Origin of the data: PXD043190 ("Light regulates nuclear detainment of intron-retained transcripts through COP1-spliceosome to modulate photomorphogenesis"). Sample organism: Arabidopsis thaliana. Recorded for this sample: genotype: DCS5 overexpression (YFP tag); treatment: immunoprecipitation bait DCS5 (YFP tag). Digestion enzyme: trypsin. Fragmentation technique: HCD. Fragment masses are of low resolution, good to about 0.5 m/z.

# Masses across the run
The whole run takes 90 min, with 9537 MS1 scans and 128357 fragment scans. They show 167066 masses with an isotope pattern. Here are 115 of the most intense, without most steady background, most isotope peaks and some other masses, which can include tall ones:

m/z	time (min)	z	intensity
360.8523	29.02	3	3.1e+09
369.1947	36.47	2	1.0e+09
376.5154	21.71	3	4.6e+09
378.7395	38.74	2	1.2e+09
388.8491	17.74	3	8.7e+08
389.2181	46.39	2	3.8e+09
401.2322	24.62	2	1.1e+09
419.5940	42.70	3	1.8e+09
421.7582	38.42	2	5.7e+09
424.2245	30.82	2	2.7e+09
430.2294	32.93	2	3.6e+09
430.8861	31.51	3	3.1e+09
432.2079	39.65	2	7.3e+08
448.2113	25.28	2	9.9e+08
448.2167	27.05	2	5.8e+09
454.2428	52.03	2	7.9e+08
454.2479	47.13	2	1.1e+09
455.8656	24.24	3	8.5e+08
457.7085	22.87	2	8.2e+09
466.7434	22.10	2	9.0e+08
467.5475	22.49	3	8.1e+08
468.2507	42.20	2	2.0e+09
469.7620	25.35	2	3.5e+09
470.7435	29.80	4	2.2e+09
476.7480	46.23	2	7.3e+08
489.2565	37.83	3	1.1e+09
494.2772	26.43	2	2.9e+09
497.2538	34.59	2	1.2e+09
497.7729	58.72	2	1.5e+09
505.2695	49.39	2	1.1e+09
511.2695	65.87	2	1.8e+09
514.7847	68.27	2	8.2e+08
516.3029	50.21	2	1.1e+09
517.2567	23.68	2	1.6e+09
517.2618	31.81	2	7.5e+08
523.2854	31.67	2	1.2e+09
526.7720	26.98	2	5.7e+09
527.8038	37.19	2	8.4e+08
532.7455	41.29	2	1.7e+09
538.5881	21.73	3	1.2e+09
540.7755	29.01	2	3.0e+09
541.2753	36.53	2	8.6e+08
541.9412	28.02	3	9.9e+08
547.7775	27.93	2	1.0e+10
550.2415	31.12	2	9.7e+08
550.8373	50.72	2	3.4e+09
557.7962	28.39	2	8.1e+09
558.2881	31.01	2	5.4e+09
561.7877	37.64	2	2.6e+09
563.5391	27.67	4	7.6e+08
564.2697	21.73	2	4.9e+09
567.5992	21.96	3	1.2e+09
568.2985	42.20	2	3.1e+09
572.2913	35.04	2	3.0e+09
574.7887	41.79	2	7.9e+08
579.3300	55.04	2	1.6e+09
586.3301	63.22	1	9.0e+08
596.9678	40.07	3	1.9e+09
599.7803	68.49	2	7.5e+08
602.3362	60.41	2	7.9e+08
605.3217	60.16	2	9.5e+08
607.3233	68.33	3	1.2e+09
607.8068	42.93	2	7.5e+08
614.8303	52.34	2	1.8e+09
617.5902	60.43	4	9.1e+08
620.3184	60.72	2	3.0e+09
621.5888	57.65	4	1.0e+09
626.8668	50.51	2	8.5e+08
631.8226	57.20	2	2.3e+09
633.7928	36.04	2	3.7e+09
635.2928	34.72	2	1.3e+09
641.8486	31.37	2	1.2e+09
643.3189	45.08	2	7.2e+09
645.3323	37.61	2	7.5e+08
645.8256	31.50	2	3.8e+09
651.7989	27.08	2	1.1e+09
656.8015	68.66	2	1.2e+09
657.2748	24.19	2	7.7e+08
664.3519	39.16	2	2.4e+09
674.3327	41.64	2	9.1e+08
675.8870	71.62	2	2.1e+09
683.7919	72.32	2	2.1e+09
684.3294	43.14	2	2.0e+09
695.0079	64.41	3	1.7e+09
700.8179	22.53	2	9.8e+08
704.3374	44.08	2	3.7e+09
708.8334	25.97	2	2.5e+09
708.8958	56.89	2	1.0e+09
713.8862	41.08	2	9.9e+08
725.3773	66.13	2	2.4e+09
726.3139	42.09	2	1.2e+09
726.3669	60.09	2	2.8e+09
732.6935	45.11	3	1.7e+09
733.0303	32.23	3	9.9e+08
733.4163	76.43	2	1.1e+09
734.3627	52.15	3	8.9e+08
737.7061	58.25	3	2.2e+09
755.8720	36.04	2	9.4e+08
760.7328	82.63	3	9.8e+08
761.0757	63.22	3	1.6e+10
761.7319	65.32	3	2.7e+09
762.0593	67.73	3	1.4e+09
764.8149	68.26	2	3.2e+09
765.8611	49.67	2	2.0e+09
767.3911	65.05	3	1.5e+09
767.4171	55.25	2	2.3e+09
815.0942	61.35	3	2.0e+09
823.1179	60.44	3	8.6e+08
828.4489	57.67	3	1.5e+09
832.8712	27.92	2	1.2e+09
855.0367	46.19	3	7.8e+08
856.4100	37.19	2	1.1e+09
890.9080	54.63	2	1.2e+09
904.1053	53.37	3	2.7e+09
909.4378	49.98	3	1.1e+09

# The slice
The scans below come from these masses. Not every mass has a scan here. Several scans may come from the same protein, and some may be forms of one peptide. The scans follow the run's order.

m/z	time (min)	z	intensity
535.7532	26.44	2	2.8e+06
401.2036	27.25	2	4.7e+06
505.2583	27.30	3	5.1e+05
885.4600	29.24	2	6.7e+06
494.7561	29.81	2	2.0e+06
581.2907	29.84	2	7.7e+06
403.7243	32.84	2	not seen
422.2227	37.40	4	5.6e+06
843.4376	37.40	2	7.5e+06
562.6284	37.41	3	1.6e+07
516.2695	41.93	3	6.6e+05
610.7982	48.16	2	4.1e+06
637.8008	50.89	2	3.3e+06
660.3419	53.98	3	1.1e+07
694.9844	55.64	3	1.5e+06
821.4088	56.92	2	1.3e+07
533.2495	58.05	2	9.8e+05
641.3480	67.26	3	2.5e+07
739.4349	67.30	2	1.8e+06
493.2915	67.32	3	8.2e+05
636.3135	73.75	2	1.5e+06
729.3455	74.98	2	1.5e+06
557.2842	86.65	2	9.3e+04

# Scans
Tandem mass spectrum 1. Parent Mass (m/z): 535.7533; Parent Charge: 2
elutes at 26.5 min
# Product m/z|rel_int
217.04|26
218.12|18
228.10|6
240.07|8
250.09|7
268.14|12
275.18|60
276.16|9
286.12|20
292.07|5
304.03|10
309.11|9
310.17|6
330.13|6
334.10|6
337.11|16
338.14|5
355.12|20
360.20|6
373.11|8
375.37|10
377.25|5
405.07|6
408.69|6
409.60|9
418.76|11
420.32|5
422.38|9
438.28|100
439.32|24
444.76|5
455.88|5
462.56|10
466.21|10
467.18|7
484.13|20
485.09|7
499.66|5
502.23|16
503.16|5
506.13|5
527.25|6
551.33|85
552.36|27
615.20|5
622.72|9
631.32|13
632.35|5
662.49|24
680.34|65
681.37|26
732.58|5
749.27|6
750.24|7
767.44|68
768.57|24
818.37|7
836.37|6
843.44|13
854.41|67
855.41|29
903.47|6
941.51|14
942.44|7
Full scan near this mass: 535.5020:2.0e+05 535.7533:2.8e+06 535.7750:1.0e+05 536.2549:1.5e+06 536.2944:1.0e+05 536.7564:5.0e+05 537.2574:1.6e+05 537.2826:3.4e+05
Candidate sequences: {"ESSSEIYGAK": 0.99}
Source protein: At5g18460 (At5g18460, Q8LFH3)
Interpreted peaks:
y4: 438.28
y5: 551.33
y7: 767.44
y8: 854.41
y6: 680.34
y3: 275.18
y8 13C: 855.41
y5 13C: 552.36
y6 13C: 681.37
b2: 217.04
y4 13C: 439.32
y7 13C: 768.57
b3-H2O: 286.12
y2: 218.12
b5-H2O: 502.23
y9: 941.51
y7-H2O(2+): 375.37
b3: 304.03
b4-H2O: 373.11
y9 13C: 942.44
b5-H2O 13C: 503.16
b6-H2O: 615.20
y4-H2O: 420.32

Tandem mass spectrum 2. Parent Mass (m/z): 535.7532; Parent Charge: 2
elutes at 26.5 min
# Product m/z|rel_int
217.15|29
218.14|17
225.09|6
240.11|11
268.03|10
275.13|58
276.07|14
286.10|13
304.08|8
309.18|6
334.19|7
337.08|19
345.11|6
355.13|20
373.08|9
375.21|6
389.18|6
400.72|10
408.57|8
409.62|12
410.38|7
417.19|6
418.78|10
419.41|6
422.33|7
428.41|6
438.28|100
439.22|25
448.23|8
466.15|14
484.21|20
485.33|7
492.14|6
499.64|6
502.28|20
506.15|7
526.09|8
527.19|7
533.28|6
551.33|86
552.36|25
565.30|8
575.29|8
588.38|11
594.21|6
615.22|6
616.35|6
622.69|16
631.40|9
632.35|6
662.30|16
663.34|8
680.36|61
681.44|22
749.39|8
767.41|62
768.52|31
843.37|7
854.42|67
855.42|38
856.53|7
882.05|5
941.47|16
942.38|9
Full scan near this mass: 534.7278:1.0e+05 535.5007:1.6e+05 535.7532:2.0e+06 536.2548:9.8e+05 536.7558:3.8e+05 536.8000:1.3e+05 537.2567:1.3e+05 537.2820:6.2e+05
Same precursor as scan 1 and at about the same time. Recurring here: that scan's y2, y3, y4, y5, y6, y7, y8 and y9.
Candidate sequences: {"ESSSEIYGAK": 0.99}
Source protein: At5g18460 (At5g18460, Q8LFH3)
Interpreted peaks:
y4: 438.28
y5: 551.33
y8: 854.42
y7: 767.41
y6: 680.36
y3: 275.13
y8 13C: 855.42
y7 13C: 768.52
b2: 217.15
y5 13C: 552.36
y4 13C: 439.22
y6 13C: 681.44
b5-H2O: 502.28
y2: 218.14
y9: 941.47
b3-H2O: 286.10
b4-H2O: 373.08
y9 13C: 942.38
b3: 304.08
y7-H2O: 749.39
b6-H2O: 615.22
y5-H2O: 533.28

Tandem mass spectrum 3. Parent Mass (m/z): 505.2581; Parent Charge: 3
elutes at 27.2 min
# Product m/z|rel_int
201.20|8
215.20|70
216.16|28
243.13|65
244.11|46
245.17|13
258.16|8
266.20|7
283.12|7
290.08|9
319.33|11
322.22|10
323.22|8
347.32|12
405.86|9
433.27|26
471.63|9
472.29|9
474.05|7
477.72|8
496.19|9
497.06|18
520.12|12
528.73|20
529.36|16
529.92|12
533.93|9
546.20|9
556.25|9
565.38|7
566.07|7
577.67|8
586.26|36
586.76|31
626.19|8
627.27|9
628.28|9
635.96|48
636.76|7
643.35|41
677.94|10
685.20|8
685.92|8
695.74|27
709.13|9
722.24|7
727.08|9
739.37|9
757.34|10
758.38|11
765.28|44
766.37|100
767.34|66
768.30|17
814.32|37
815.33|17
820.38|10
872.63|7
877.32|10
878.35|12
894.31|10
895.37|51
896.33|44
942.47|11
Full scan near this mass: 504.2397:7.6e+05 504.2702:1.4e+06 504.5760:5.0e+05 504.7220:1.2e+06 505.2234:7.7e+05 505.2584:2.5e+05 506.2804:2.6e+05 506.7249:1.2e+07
Candidate sequences: {"SGVVDNKGNPINGDK": 0.99}
Source protein: phosphoglucomutase (alpha-D-glucose-1,6-bisphosphate-dependent) (AT9943_LOCUS5174, A0A7G2E3S3)
Interpreted peaks:
y12(2+): 635.96
y6: 643.35
y8: 814.32
y11(2+): 586.26
y4: 433.27
y10(2+): 528.73
y8 13C: 815.33
y3: 319.33
y9: 942.47
y7 or b8: 757.34
y6(2+): 322.22
y5: 546.20
y9(2+): 471.63
b8-H2O or y7-H2O: 739.37
y13(2+): 685.20

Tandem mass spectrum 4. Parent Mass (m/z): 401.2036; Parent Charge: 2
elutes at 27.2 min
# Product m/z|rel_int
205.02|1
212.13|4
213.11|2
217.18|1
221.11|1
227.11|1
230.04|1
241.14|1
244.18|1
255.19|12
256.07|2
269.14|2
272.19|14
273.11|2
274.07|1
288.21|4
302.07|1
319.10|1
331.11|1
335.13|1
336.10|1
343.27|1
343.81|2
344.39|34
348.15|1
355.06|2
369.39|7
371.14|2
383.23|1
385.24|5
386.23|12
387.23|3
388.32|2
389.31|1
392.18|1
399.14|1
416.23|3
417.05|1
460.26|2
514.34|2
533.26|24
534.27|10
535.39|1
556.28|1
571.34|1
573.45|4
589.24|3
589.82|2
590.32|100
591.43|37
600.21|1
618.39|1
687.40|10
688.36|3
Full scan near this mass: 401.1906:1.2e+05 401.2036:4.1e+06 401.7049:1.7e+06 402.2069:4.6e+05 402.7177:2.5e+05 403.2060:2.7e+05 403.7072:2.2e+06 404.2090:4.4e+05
Candidate sequences: {"GGPGFNPR": 0.99}
Source protein: At5g18460 (At5g18460, Q8LFH3)
Interpreted peaks:
y5: 590.32
y5 13C: 591.43
y6(2+): 344.39
y4: 533.26
y2: 272.19
y2-NH3: 255.19
y3: 386.23
y6: 687.40
y4 13C: 534.27
b3: 212.13
y6 13C: 688.36
b5: 416.23
y3 13C: 387.23
b4: 269.14

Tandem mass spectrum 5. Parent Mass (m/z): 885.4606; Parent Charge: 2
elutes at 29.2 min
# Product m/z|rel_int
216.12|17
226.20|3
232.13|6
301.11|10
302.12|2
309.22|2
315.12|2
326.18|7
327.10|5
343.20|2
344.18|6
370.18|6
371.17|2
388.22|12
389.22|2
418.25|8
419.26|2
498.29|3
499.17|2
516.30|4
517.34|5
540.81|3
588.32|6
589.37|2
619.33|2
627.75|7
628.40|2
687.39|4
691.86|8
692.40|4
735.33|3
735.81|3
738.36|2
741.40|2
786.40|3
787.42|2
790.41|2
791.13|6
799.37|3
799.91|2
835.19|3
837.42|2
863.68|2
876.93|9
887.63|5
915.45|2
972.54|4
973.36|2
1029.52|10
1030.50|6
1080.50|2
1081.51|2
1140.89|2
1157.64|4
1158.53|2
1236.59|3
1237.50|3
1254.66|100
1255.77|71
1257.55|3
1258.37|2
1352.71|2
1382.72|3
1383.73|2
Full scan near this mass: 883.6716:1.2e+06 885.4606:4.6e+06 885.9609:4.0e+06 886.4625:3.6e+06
Candidate sequences: {"TAQSKPQGGEVVAVGEGR": 0.99}
Source protein: 20 kDa chaperonin, chloroplastic (CPN20, O65282)
Interpreted peaks:
y13: 1254.66
y13 13C: 1255.77
b4: 388.22
y11: 1029.52
b3: 301.11
y4: 418.25
y14(2+): 691.86
y3-NH3: 344.18
y2: 232.13
b4-H2O: 370.18
y6: 588.32
y11 13C: 1030.50
y5: 517.34
b5: 516.30
y12: 1157.64
y10: 972.54
y7: 687.39
y8: 786.40
y17(2+): 835.19
y16(2+): 799.37
y15(2+): 735.33
y14: 1382.72
b5-H2O: 498.29
y6 13C: 589.37
y3-H2O: 343.20
b9-H2O: 837.42
y9: 915.45
b7: 741.40
b14: 1352.71
y10 13C: 973.36
y14 13C: 1383.73
y12 13C: 1158.53
y8 13C: 787.42
y4 13C: 419.26
b4 13C: 389.22

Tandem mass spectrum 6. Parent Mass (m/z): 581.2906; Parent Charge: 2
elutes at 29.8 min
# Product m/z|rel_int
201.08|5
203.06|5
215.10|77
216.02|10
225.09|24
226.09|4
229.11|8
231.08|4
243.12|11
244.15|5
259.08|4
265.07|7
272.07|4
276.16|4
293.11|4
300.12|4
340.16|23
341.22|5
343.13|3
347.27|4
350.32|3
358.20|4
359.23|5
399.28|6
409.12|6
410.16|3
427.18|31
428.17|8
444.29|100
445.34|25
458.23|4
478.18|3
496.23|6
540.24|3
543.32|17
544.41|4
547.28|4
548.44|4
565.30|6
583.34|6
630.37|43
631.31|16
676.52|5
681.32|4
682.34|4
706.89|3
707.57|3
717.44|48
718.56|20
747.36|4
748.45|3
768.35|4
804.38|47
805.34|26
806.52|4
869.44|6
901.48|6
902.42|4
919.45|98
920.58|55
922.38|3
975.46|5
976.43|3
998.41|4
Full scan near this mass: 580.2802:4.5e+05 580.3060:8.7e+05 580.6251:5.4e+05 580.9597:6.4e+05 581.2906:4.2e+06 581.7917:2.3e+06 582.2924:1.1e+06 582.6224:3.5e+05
Candidate sequences: {"EIDSSSVPATR": 0.99}
Source protein: Cytochrome b5 isoform E (CYTB5-E, Q42342)
Interpreted peaks:
y4: 444.29
y9: 919.45
a2: 215.10
y9 13C: 920.58
y7: 717.44
y8: 804.38
y6: 630.37
b4-H2O: 427.18
y8 13C: 805.34
b2-H2O: 225.09
b3-H2O: 340.16
y7 13C: 718.56
y5: 543.32
y6 13C: 631.31
b2: 243.12
b4-H2O 13C: 428.17
y9-H2O: 901.48
y7(2+): 359.23
y2: 276.16
b3: 358.20
y3: 347.27
y5 13C: 544.41

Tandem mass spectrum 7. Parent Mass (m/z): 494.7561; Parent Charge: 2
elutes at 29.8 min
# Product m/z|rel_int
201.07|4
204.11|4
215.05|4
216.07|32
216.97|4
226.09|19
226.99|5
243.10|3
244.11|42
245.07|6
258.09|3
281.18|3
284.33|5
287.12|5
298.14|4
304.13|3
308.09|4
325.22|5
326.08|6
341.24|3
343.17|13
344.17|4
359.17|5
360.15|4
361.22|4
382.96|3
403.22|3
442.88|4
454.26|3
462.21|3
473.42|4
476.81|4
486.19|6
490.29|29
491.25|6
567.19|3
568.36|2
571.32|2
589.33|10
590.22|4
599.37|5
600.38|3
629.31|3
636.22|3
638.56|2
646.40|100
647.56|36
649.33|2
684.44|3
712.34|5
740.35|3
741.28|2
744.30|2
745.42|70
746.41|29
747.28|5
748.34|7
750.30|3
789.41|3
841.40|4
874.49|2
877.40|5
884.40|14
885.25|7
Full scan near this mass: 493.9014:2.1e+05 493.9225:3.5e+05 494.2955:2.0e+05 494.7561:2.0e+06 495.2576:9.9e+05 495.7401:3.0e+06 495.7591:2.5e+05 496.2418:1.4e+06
Candidate sequences: {"NEVGVSVER": 0.99}
Source protein: Alanine--tRNA ligase, chloroplastic/mitochondrial (EMB86, Q9FFC7)
Interpreted peaks:
y6: 646.40
y7: 745.42
b2: 244.11
y6 13C: 647.56
a2: 216.07
y7 13C: 746.41
y4: 490.29
b2-H2O: 226.09
b3: 343.17
y5: 589.33
y4 13C: 491.25
b3-NH3: 326.08
y2-NH3: 287.12
b3-H2O: 325.22
y5 13C: 590.22
y3: 403.22
y2: 304.13
y6-NH3: 629.31
y5-H2O: 571.32
y8: 874.49

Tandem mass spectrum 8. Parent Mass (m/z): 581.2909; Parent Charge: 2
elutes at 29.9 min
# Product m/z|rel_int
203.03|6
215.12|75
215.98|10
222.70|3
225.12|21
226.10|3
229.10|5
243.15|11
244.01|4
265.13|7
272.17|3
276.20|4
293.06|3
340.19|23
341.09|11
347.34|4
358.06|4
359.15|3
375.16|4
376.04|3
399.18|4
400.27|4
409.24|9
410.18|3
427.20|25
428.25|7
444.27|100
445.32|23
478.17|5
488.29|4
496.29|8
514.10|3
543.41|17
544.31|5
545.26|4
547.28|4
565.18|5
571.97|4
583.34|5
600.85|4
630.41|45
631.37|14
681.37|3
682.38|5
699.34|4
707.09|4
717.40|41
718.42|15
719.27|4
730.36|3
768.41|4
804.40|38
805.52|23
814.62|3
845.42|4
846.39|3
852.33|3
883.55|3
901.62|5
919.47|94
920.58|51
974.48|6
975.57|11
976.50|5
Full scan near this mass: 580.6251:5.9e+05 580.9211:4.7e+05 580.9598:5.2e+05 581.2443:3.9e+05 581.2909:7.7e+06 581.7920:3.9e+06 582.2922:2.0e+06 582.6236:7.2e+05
The same precursor as scan 6 and at about the same time. Recurring here: that scan's y2, y3, y4, y5, y6, y7, y8 and y9.
Candidate sequences: {"EIDSSSVPATR": 0.99}
Source protein: Cytochrome b5 isoform E (CYTB5-E, Q42342)
Interpreted peaks:
y4: 444.27
y9: 919.47
a2: 215.12
y9 13C: 920.58
y6: 630.41
y7: 717.40
y8: 804.40
b4-H2O or y4-NH3: 427.20
y8 13C: 805.52
b3-H2O: 340.19
b2-H2O: 225.12
y5: 543.41
y6 13C: 631.37
b2: 243.15
y5 13C: 544.31
y2: 276.20
y3: 347.34
y7-H2O: 699.34
y5(2+): 272.17

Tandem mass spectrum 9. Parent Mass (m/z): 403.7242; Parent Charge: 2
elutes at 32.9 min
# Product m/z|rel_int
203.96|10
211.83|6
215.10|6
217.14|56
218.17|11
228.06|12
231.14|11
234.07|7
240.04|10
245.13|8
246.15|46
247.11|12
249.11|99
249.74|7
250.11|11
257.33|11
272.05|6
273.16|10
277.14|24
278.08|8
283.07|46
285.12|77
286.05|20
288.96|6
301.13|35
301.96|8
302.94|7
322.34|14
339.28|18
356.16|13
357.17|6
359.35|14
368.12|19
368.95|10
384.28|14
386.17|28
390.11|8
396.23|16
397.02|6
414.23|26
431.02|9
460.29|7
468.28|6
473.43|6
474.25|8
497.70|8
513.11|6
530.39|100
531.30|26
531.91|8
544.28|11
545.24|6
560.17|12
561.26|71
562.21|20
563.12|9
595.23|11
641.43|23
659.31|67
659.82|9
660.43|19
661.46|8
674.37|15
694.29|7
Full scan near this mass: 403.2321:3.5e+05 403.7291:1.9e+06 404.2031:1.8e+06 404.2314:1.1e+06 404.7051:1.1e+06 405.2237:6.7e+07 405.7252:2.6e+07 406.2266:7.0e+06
Candidate sequences: no peptide assigned

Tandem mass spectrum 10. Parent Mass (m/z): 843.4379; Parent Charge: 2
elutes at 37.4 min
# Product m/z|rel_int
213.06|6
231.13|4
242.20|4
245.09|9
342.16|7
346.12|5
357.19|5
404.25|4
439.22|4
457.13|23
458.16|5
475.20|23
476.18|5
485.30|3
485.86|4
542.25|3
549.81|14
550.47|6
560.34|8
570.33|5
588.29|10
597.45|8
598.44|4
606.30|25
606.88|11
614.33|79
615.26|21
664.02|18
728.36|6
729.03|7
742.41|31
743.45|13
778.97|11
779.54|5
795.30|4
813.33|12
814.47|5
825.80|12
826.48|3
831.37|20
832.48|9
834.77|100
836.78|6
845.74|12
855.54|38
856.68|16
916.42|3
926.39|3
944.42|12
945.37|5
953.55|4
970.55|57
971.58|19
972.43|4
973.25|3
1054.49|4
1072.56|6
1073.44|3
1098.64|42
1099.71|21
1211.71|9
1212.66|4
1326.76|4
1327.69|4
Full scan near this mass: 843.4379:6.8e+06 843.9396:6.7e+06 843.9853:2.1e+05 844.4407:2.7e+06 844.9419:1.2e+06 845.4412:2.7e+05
Candidate sequences: {"ETEDIKDLKPLNDR": 0.99}
Source protein: 20 kDa chaperonin, chloroplastic (CPN20, O65282)
Interpreted peaks:
precursor-H2O(2+): 834.77
y5: 614.33
y8: 970.55
y9: 1098.64
y7: 855.54
y6: 742.41
y10(2+): 606.30
b4: 475.20
b4-H2O: 457.13
y9 13C: 1099.71
y5 13C: 615.26
b7: 831.37
y8 13C: 971.58
y11(2+): 664.02
y7 13C: 856.68
y9(2+): 549.81
y6 13C: 743.45
b7-H2O: 813.33
b8: 944.42
y13(2+): 778.97
b5: 588.29
b7 13C: 832.48
y10: 1211.71
y10-H2O(2+) or y5-NH3: 597.45
a5: 560.34
b3-H2O: 342.16
b2-H2O: 213.06
b9: 1072.56
y12(2+): 728.36
b4 13C: 476.18
b8 13C: 945.37
b5-H2O: 570.33
y3: 404.25
b2: 231.13
y11: 1326.76
b9-H2O: 1054.49
y10 13C: 1212.66
y11 13C: 1327.69
y8(2+): 485.86
y8-NH3: 953.55
b9 13C: 1073.44
b8-H2O: 926.39
a8: 916.42

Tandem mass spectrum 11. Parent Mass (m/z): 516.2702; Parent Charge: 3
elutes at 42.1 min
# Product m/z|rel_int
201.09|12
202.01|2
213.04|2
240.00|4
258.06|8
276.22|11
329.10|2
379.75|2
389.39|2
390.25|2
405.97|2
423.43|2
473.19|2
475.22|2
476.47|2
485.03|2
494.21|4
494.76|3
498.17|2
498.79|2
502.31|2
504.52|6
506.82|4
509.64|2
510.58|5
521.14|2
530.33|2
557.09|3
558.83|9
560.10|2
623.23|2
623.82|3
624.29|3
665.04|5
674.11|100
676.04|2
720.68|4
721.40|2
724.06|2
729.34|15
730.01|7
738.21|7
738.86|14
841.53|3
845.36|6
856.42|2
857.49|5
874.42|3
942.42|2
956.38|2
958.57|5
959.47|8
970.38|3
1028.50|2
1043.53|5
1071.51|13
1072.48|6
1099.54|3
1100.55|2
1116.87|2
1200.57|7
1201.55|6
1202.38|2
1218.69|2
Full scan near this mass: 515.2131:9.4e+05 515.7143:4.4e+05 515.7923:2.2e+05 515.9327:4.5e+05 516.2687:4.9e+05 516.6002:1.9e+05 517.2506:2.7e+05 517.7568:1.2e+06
Candidate sequences: {"AETEEIRSELLEK": 0.99}
Source protein: SLH domain-containing protein (Q9LI75)
Interpreted peaks:
y11(2+): 674.11
y12-H2O(2+): 729.34
y12(2+): 738.86
b2: 201.09
y2: 276.22
y9(2+): 558.83
y2-H2O: 258.06
y8(2+): 494.21
y7: 874.42
y3: 389.39
y4: 502.31

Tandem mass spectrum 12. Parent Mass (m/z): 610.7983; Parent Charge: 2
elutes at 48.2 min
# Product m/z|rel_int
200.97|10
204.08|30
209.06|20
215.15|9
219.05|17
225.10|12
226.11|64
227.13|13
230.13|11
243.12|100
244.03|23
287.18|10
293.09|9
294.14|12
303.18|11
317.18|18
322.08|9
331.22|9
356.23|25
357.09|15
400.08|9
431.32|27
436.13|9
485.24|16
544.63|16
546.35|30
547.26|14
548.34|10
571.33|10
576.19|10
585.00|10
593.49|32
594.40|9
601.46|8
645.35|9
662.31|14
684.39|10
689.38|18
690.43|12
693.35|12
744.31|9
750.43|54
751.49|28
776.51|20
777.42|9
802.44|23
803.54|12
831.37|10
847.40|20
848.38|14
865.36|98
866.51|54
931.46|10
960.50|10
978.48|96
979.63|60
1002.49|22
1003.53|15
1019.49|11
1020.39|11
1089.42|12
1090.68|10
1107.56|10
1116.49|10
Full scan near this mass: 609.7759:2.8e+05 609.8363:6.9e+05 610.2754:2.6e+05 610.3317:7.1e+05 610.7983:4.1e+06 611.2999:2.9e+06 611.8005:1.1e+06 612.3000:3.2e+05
Candidate sequences: {"NQLDGFDNLGK": 0.99}
Source protein: 26S proteasome regulatory subunit 10B homolog A (RPT4A, Q9SEI3)
Interpreted peaks:
b2: 243.12
y8: 865.36
y9: 978.48
b2-NH3: 226.11
y9 13C: 979.63
y8 13C: 866.51
y7: 750.43
y5: 546.35
y2: 204.08
y7 13C: 751.49
y4: 431.32
b3: 356.23
y8-H2O: 847.40
y3: 317.18
y5 13C: 547.26
b2-H2O: 225.10
y6: 693.35
y9-H2O: 960.50
a2: 215.15

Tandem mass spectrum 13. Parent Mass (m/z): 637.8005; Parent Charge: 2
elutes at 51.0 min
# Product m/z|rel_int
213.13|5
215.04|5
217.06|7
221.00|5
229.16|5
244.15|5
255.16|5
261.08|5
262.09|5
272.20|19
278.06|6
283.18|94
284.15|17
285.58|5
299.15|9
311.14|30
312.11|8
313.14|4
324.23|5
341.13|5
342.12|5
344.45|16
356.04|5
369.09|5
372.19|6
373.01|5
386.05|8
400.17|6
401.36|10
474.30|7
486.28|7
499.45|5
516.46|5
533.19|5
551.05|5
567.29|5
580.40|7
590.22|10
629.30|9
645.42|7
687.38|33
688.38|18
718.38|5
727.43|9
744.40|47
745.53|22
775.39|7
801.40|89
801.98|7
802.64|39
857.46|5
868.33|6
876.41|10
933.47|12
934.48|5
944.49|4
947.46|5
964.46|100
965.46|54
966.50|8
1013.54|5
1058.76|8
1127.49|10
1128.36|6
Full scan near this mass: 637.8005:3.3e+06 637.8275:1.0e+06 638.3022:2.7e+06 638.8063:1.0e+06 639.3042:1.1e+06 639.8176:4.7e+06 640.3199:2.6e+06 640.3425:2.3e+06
Relative to scan 4, this peptide measures about 473.19 Da heavier. The peaks in common include that scan's y2, y3, y4, y5, y6 and y6(2+).
Candidate sequences: {"FYYGGPGFNPR": 0.99}
Source protein: At5g18460 (At5g18460, Q8LFH3)
Interpreted peaks:
y9: 964.46
a2: 283.18
y8: 801.40
y9 13C: 965.46
y7: 744.40
y6: 687.38
b2: 311.14
y7 13C: 745.53
y2: 272.20
y6 13C: 688.38
y6(2+): 344.45
y5: 590.22
y8(2+): 401.36
y10: 1127.49
y7-NH3: 727.43
y3: 386.05
b3: 474.30
y10 13C: 1128.36
y2-NH3: 255.16
y4: 533.19
y9-NH3: 947.46

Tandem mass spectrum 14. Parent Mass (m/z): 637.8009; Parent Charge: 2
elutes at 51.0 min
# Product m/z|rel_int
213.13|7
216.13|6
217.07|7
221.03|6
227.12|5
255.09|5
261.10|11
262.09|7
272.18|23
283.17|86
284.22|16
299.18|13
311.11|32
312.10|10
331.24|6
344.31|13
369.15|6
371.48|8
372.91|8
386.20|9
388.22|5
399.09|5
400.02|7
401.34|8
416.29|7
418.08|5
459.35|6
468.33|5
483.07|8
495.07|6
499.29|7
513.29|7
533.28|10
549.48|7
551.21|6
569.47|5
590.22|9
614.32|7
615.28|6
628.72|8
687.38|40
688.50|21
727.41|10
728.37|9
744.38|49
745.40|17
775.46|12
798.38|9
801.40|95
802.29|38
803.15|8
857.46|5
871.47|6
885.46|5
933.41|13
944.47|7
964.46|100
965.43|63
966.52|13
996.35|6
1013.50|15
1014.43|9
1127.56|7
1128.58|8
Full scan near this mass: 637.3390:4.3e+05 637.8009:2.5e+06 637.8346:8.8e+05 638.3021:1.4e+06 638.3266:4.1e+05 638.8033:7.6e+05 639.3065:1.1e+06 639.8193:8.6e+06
Same precursor as scan 13 and at about the same time. The peaks in common include scan 13's y5, y6, y6(2+), y7, y8, y8(2+), y9 and y10.
Candidate sequences: {"FYYGGPGFNPR": 0.99}
Source protein: At5g18460 (At5g18460, Q8LFH3)
Interpreted peaks:
y9: 964.46
y8: 801.40
a2: 283.17
y9 13C: 965.43
y7: 744.38
y6: 687.38
y8 13C: 802.29
b2: 311.11
y2: 272.18
y6 13C: 688.50
y7 13C: 745.40
y6(2+): 344.31
y7-NH3: 727.41
y4: 533.28
y5: 590.22
y3: 386.20
y7(2+): 372.91
y8(2+): 401.34
b4-H2O: 513.29
y10: 1127.56
b8-H2O: 871.47
y3-NH3: 369.15
y2-NH3: 255.09

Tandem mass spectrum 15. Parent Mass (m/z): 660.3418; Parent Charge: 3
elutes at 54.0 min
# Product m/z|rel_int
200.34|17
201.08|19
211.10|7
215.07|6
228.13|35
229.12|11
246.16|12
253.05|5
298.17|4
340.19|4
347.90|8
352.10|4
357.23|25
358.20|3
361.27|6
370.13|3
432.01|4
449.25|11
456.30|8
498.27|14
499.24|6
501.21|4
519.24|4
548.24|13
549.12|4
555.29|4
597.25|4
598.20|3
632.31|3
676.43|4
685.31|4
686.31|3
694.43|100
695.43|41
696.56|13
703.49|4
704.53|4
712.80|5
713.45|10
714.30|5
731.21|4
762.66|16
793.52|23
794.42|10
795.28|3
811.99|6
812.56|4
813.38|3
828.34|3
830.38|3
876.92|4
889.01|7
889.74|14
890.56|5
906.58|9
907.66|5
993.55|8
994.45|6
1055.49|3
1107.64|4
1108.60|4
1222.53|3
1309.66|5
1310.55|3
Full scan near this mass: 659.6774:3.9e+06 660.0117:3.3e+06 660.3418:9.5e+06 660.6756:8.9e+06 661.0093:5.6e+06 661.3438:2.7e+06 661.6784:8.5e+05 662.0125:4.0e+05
Candidate sequences: {"NLEVVDSDNSLVPVHDVK": 0.99}
Source protein: At5g18460 (At5g18460, Q8LFH3)
Interpreted peaks:
y6: 694.43
y6 13C: 695.43
b2: 228.13
b3: 357.23
y7: 793.52
y14(2+): 762.66
y4: 498.27
y2: 246.16
y7 13C: 794.42
y8: 906.58
y9: 993.55
b4: 456.30
y6(2+): 347.90
b2-NH3: 211.10
y15(2+): 811.99
y4 13C: 499.24
y9 13C: 994.45
y3: 361.27
y8 13C: 907.66
y12: 1309.66
y13(2+): 712.80
y6-H2O: 676.43
b3-NH3: 340.19
y10: 1107.64
y10 13C: 1108.60
b5: 555.29
b3 13C: 358.20
b10-H2O: 1055.49
y12 13C: 1310.55

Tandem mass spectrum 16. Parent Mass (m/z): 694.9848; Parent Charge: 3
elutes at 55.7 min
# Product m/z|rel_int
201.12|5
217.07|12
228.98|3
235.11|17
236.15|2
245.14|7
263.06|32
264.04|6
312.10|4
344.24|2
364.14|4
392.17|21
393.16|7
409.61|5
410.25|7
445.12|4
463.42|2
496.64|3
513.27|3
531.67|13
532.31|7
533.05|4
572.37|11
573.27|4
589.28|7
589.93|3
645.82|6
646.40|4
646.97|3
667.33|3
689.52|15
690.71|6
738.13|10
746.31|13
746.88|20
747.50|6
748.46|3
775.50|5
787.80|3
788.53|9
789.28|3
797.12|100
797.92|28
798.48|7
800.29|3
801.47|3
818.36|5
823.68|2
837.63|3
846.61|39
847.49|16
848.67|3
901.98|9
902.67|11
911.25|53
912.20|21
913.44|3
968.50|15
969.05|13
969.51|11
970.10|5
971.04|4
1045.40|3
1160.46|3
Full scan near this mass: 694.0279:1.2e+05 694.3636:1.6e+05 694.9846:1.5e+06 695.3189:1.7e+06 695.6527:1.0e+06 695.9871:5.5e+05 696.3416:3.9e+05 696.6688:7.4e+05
Candidate sequences: {"FDEVTNSLDEDMDQIRR": 0.99}
Source protein: phosphoglucomutase (alpha-D-glucose-1,6-bisphosphate-dependent) (AT9943_LOCUS5174, A0A7G2E3S3)
Interpreted peaks:
y13(2+): 797.12
y15(2+): 911.25
y14(2+): 846.61
b2: 263.06
b3: 392.17
a2: 235.11
y16(2+): 968.50
y11(2+): 689.52
y8(2+) or y13(3+): 531.67
y12(2+): 746.31
y4: 572.37
y15-H2O(2+): 901.98
b3 13C: 393.16
y9(2+): 589.28
b2-H2O: 245.14
y10(2+): 645.82
y6: 818.36
y4 13C: 573.27
a3: 364.14
y6-NH3: 801.47
y5(2+): 344.24

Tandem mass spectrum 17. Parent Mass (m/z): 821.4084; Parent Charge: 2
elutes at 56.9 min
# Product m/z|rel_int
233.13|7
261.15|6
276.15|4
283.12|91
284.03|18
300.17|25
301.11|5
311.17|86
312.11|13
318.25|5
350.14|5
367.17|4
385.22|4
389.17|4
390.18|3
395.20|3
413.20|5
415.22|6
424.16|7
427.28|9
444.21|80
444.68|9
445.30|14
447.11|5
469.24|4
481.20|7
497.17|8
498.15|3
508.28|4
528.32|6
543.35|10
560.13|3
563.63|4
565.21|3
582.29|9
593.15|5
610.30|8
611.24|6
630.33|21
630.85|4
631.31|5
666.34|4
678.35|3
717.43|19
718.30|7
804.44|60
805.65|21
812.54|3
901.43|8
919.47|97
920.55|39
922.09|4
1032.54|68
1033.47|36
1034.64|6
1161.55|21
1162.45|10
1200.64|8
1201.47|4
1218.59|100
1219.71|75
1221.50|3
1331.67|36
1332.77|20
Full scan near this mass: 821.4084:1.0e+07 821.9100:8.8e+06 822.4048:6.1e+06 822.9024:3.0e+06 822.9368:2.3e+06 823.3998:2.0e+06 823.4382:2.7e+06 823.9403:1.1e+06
Against scan 8, the neutral mass is about 480.24 Da heavier. The peaks in common include that scan's y2, y4, y5, y6, y7, y8 and y9.
Candidate sequences: {"YFIGEIDSSSVPATR": 0.99}
Source protein: Cytochrome b5 isoform E (CYTB5-E, Q42342)
Interpreted peaks:
y12: 1218.59
y9: 919.47
a2: 283.12
b2: 311.17
y4: 444.21
y12 13C: 1219.71
y10: 1032.54
y8: 804.44
y9 13C: 920.55
y13: 1331.67
y10 13C: 1033.47
y11: 1161.55
y6: 630.33
y13 13C: 1332.77
y7: 717.43
y11 13C: 1162.45
y5: 543.35
a5: 582.29
y4-NH3: 427.28
y12-H2O: 1200.64
y9-H2O: 901.43
b5: 610.30
b4: 481.20
b3: 424.16
y7 13C: 718.30
y2: 276.15
y13(2+): 666.34
y12-H2O 13C: 1201.47
precursor-H2O(2+): 812.54

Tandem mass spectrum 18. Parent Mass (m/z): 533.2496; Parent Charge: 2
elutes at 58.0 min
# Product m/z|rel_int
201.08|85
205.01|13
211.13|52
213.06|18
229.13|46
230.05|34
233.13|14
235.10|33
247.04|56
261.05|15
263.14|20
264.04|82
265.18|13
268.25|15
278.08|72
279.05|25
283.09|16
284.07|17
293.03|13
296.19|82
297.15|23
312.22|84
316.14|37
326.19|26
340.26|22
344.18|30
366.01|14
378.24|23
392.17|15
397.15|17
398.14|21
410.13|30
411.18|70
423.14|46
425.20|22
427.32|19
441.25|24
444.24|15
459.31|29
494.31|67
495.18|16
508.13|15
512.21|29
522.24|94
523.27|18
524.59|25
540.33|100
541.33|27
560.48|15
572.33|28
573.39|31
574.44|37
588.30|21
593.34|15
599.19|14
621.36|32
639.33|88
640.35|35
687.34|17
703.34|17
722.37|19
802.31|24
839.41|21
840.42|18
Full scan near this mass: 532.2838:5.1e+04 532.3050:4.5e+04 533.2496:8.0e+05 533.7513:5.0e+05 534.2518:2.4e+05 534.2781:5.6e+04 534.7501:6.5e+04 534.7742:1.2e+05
Candidate sequences: {"EVDPVVYNM": 0.99}
Source protein: 26S proteasome regulatory subunit 10B homolog A (RPT4A, Q9SEI3) (or a close relative)
Interpreted peaks:
b5: 540.33
b5-H2O: 522.24
b6: 639.33
a2: 201.08
y2: 264.04
b2-H2O: 211.13
b2: 229.13
a3: 316.14
b6 13C: 640.35
b6-H2O: 621.36
b3: 344.18
b5 13C: 541.33
b3-H2O: 326.19
b4: 441.25
y3: 427.32
y6: 722.37
b5-H2O 13C: 523.27

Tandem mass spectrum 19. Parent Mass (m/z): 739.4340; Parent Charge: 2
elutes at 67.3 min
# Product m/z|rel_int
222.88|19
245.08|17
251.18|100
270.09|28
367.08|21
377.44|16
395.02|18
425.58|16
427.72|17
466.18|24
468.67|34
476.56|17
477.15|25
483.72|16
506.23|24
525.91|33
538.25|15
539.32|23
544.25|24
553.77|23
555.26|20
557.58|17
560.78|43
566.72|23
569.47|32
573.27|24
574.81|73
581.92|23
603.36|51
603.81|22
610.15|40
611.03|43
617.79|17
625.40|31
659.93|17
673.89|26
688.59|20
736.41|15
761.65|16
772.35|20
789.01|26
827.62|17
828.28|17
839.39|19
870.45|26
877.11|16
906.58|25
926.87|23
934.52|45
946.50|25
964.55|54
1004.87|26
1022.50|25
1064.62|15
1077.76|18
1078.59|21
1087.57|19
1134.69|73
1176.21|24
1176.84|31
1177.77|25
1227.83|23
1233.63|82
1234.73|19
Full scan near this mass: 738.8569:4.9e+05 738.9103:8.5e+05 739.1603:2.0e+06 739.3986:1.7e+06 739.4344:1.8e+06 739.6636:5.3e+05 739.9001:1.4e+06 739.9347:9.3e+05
Candidate sequences: {"HLILKEDDIVGIL": 0.99}
Source protein: 20 kDa chaperonin, chloroplastic (CPN20, O65282)
Interpreted peaks:
b2: 251.18
b11: 1233.63
b8: 964.55
b10: 1176.84
b10 13C: 1177.77
b8-H2O: 946.50
b4: 477.15
y11: 1227.83
b11 13C: 1234.73
b9: 1077.76
y2: 245.08

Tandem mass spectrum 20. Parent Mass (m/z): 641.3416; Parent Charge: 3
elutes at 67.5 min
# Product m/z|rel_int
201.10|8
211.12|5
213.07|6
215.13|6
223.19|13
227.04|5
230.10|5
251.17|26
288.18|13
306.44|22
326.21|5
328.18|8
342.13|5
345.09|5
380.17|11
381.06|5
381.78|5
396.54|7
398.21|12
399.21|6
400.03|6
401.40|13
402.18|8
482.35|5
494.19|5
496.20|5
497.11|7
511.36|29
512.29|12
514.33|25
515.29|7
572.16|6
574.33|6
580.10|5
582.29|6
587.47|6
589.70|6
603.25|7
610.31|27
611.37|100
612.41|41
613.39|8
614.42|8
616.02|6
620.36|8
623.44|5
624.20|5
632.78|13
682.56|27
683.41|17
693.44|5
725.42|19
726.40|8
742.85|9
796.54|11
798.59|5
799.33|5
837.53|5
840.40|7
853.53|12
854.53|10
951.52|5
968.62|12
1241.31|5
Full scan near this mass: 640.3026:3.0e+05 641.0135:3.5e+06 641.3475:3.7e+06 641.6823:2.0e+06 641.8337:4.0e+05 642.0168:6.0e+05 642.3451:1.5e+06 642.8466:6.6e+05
Candidate sequences: {"HLFLVDNDDGNAPLLIR": 0.99}
Source protein: Alpha/beta-Hydrolases superfamily protein (At4g25770, F4JTD8)
Interpreted peaks:
y5: 611.37
y5 13C: 612.41
b4: 511.36
b5: 610.31
y6: 682.56
b2: 251.17
y4: 514.33
y5(2+): 306.44
b6: 725.42
y2: 288.18
a2: 223.19
y3: 401.40
y9: 968.62
y8: 853.53
b3: 398.21
b4 13C: 512.29
y7: 796.54
b3-H2O: 380.17
b6 13C: 726.40
y4 13C: 515.29
y9-NH3: 951.52

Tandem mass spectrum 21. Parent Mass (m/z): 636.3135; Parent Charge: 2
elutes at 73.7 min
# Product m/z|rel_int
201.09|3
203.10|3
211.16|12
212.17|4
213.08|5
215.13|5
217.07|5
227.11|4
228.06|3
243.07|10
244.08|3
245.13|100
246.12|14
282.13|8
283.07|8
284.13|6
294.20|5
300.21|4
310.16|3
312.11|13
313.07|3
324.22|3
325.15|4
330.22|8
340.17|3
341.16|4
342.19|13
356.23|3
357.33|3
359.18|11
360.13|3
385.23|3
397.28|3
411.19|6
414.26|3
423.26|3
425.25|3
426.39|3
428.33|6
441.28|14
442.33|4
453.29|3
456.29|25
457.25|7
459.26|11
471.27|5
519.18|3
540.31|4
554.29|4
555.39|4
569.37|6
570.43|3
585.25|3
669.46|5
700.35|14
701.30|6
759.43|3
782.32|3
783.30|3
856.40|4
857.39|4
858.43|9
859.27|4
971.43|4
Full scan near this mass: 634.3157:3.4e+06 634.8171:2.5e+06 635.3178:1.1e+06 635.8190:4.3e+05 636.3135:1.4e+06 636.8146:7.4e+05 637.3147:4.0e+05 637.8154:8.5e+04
Candidate sequences: {"ESIELPLMNPE": 0.99}
Source protein: 26S proteasome regulatory subunit 10B homolog A (RPT4A, Q9SEI3) (or a close relative)
Interpreted peaks:
y2: 245.13
b4-H2O: 441.28
y6: 700.35
y3-NH3: 342.19
b3-H2O: 312.11
y3: 359.18
b4: 459.26
b3: 330.22
y6 13C: 701.30
b6: 669.46
b2: 217.07
y3-H2O: 341.16
y2-H2O: 227.11
b5-H2O: 554.29
b4-H2O 13C: 442.33
y3 13C: 360.13
y5-H2O: 585.25

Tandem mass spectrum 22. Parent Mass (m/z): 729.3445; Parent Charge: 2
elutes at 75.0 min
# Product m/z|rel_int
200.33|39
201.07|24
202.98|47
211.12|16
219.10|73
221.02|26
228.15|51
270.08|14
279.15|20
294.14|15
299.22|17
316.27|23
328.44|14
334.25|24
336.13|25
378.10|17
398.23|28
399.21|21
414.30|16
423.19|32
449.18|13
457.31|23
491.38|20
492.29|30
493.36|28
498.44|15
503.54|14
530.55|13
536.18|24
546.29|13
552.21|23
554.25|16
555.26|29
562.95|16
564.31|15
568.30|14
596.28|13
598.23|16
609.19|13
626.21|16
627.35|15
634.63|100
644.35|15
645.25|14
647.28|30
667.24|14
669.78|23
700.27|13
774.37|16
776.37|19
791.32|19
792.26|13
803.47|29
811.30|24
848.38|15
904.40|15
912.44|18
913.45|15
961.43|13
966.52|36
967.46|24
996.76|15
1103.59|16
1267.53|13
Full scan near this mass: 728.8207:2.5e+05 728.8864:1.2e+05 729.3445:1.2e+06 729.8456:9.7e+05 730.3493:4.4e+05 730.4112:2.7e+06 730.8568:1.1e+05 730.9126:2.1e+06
Candidate sequences: {"NIADTEFLGYDSL": 0.99}
Source protein: Alanine--tRNA ligase, chloroplastic/mitochondrial (EMB86, Q9FFC7)
Interpreted peaks:
y2: 219.10
b2: 228.15
a2: 200.33
y3: 334.25
y5-H2O: 536.18
y2-H2O: 201.07
b7: 791.32
b3: 299.22
b6-H2O: 626.21
y5: 554.25
b7-NH3: 774.37
b4: 414.30
b2-NH3: 211.12
b6: 644.35
b8: 904.40
y6: 667.24
b9: 961.43

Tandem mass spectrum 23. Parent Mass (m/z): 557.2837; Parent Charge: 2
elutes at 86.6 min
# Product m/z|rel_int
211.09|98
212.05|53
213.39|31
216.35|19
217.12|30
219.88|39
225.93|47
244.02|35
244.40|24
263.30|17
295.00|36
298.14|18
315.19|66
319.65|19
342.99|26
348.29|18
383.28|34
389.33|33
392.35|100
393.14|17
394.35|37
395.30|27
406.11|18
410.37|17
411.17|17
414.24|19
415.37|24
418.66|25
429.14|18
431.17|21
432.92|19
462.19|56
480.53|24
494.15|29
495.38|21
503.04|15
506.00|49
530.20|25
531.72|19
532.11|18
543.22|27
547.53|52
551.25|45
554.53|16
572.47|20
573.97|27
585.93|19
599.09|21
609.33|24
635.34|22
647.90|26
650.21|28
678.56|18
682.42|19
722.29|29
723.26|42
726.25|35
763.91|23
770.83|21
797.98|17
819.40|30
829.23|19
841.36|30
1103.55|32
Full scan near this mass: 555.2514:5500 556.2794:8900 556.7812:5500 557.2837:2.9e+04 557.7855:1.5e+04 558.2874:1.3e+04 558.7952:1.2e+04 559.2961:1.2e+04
Candidate sequences: not identified

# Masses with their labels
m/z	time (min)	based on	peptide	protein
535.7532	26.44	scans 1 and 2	ESSSEIYGAK	At5g18460 (Q8LFH3)
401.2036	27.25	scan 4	GGPGFNPR	At5g18460 (Q8LFH3)
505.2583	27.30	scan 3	SGVVDNKGNPINGDK	phosphoglucomutase (alpha-D-glucose-1,6-bisphosphate-dependent) (A0A7G2E3S3)
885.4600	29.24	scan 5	TAQSKPQGGEVVAVGEGR	CPN20
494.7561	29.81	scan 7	NEVGVSVER	EMB86
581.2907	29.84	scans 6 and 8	EIDSSSVPATR	CYTB5-E
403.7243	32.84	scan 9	unassigned	-
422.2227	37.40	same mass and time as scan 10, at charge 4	ETEDIKDLKPLNDR	CPN20
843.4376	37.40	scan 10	ETEDIKDLKPLNDR	CPN20
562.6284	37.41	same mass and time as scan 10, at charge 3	ETEDIKDLKPLNDR	CPN20
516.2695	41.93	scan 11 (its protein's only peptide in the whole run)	AETEEIRSELLEK	SLH domain-containing protein (Q9LI75) (rests on one peptide)
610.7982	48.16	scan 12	NQLDGFDNLGK	RPT4A
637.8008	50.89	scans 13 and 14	FYYGGPGFNPR	At5g18460 (Q8LFH3)
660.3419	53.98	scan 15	NLEVVDSDNSLVPVHDVK	At5g18460 (Q8LFH3)
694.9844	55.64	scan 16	FDEVTNSLDEDMDQIRR	phosphoglucomutase (alpha-D-glucose-1,6-bisphosphate-dependent) (A0A7G2E3S3)
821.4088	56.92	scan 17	YFIGEIDSSSVPATR	CYTB5-E
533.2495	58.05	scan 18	EVDPVVYNM	RPT4A (or a close relative)
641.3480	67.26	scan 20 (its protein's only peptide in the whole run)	HLFLVDNDDGNAPLLIR	Alpha/beta-Hydrolases superfamily protein (F4JTD8) (rests on one peptide)
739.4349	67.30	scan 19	HLILKEDDIVGIL	CPN20
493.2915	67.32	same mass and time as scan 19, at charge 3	HLILKEDDIVGIL	CPN20
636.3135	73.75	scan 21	ESIELPLMNPE	RPT4A (or a close relative)
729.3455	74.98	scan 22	NIADTEFLGYDSL	EMB86
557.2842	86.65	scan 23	unassigned	-

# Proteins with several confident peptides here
- Scans 1, 2, 4, 13, 14 and 15: 4 peptides of At5g18460 (At5g18460, Q8LFH3). These scans cover residues 188-197, 378-395 and 418-428 of its 430 residues.
- Scans 3 and 16: 2 peptides of phosphoglucomutase (alpha-D-glucose-1,6-bisphosphate-dependent) (AT9943_LOCUS5174, A0A7G2E3S3). These scans cover residues 224-240 and 509-523 of its 783 residues.
- Scans 5, 10 and 19: 3 peptides of 20 kDa chaperonin, chloroplastic (CPN20, O65282). These scans cover residues 89-106 and 140-166 of its 253 residues.
- Scans 6, 8 and 17: 2 peptides of Cytochrome b5 isoform E (CYTB5-E, Q42342). These scans cover residues 75-89 of its 134 residues.
- Scans 7 and 22: 2 peptides of Alanine--tRNA ligase, chloroplastic/mitochondrial (EMB86, Q9FFC7). These scans cover residues 213-221 and 537-549 of its 978 residues.
- Scans 12, 18 and 21: 3 peptides of 26S proteasome regulatory subunit 10B homolog A (RPT4A, Q9SEI3). These scans cover residues 120-128, 153-163 and 268-278 of its 399 residues. 2 of the peptides could also come from a close relative.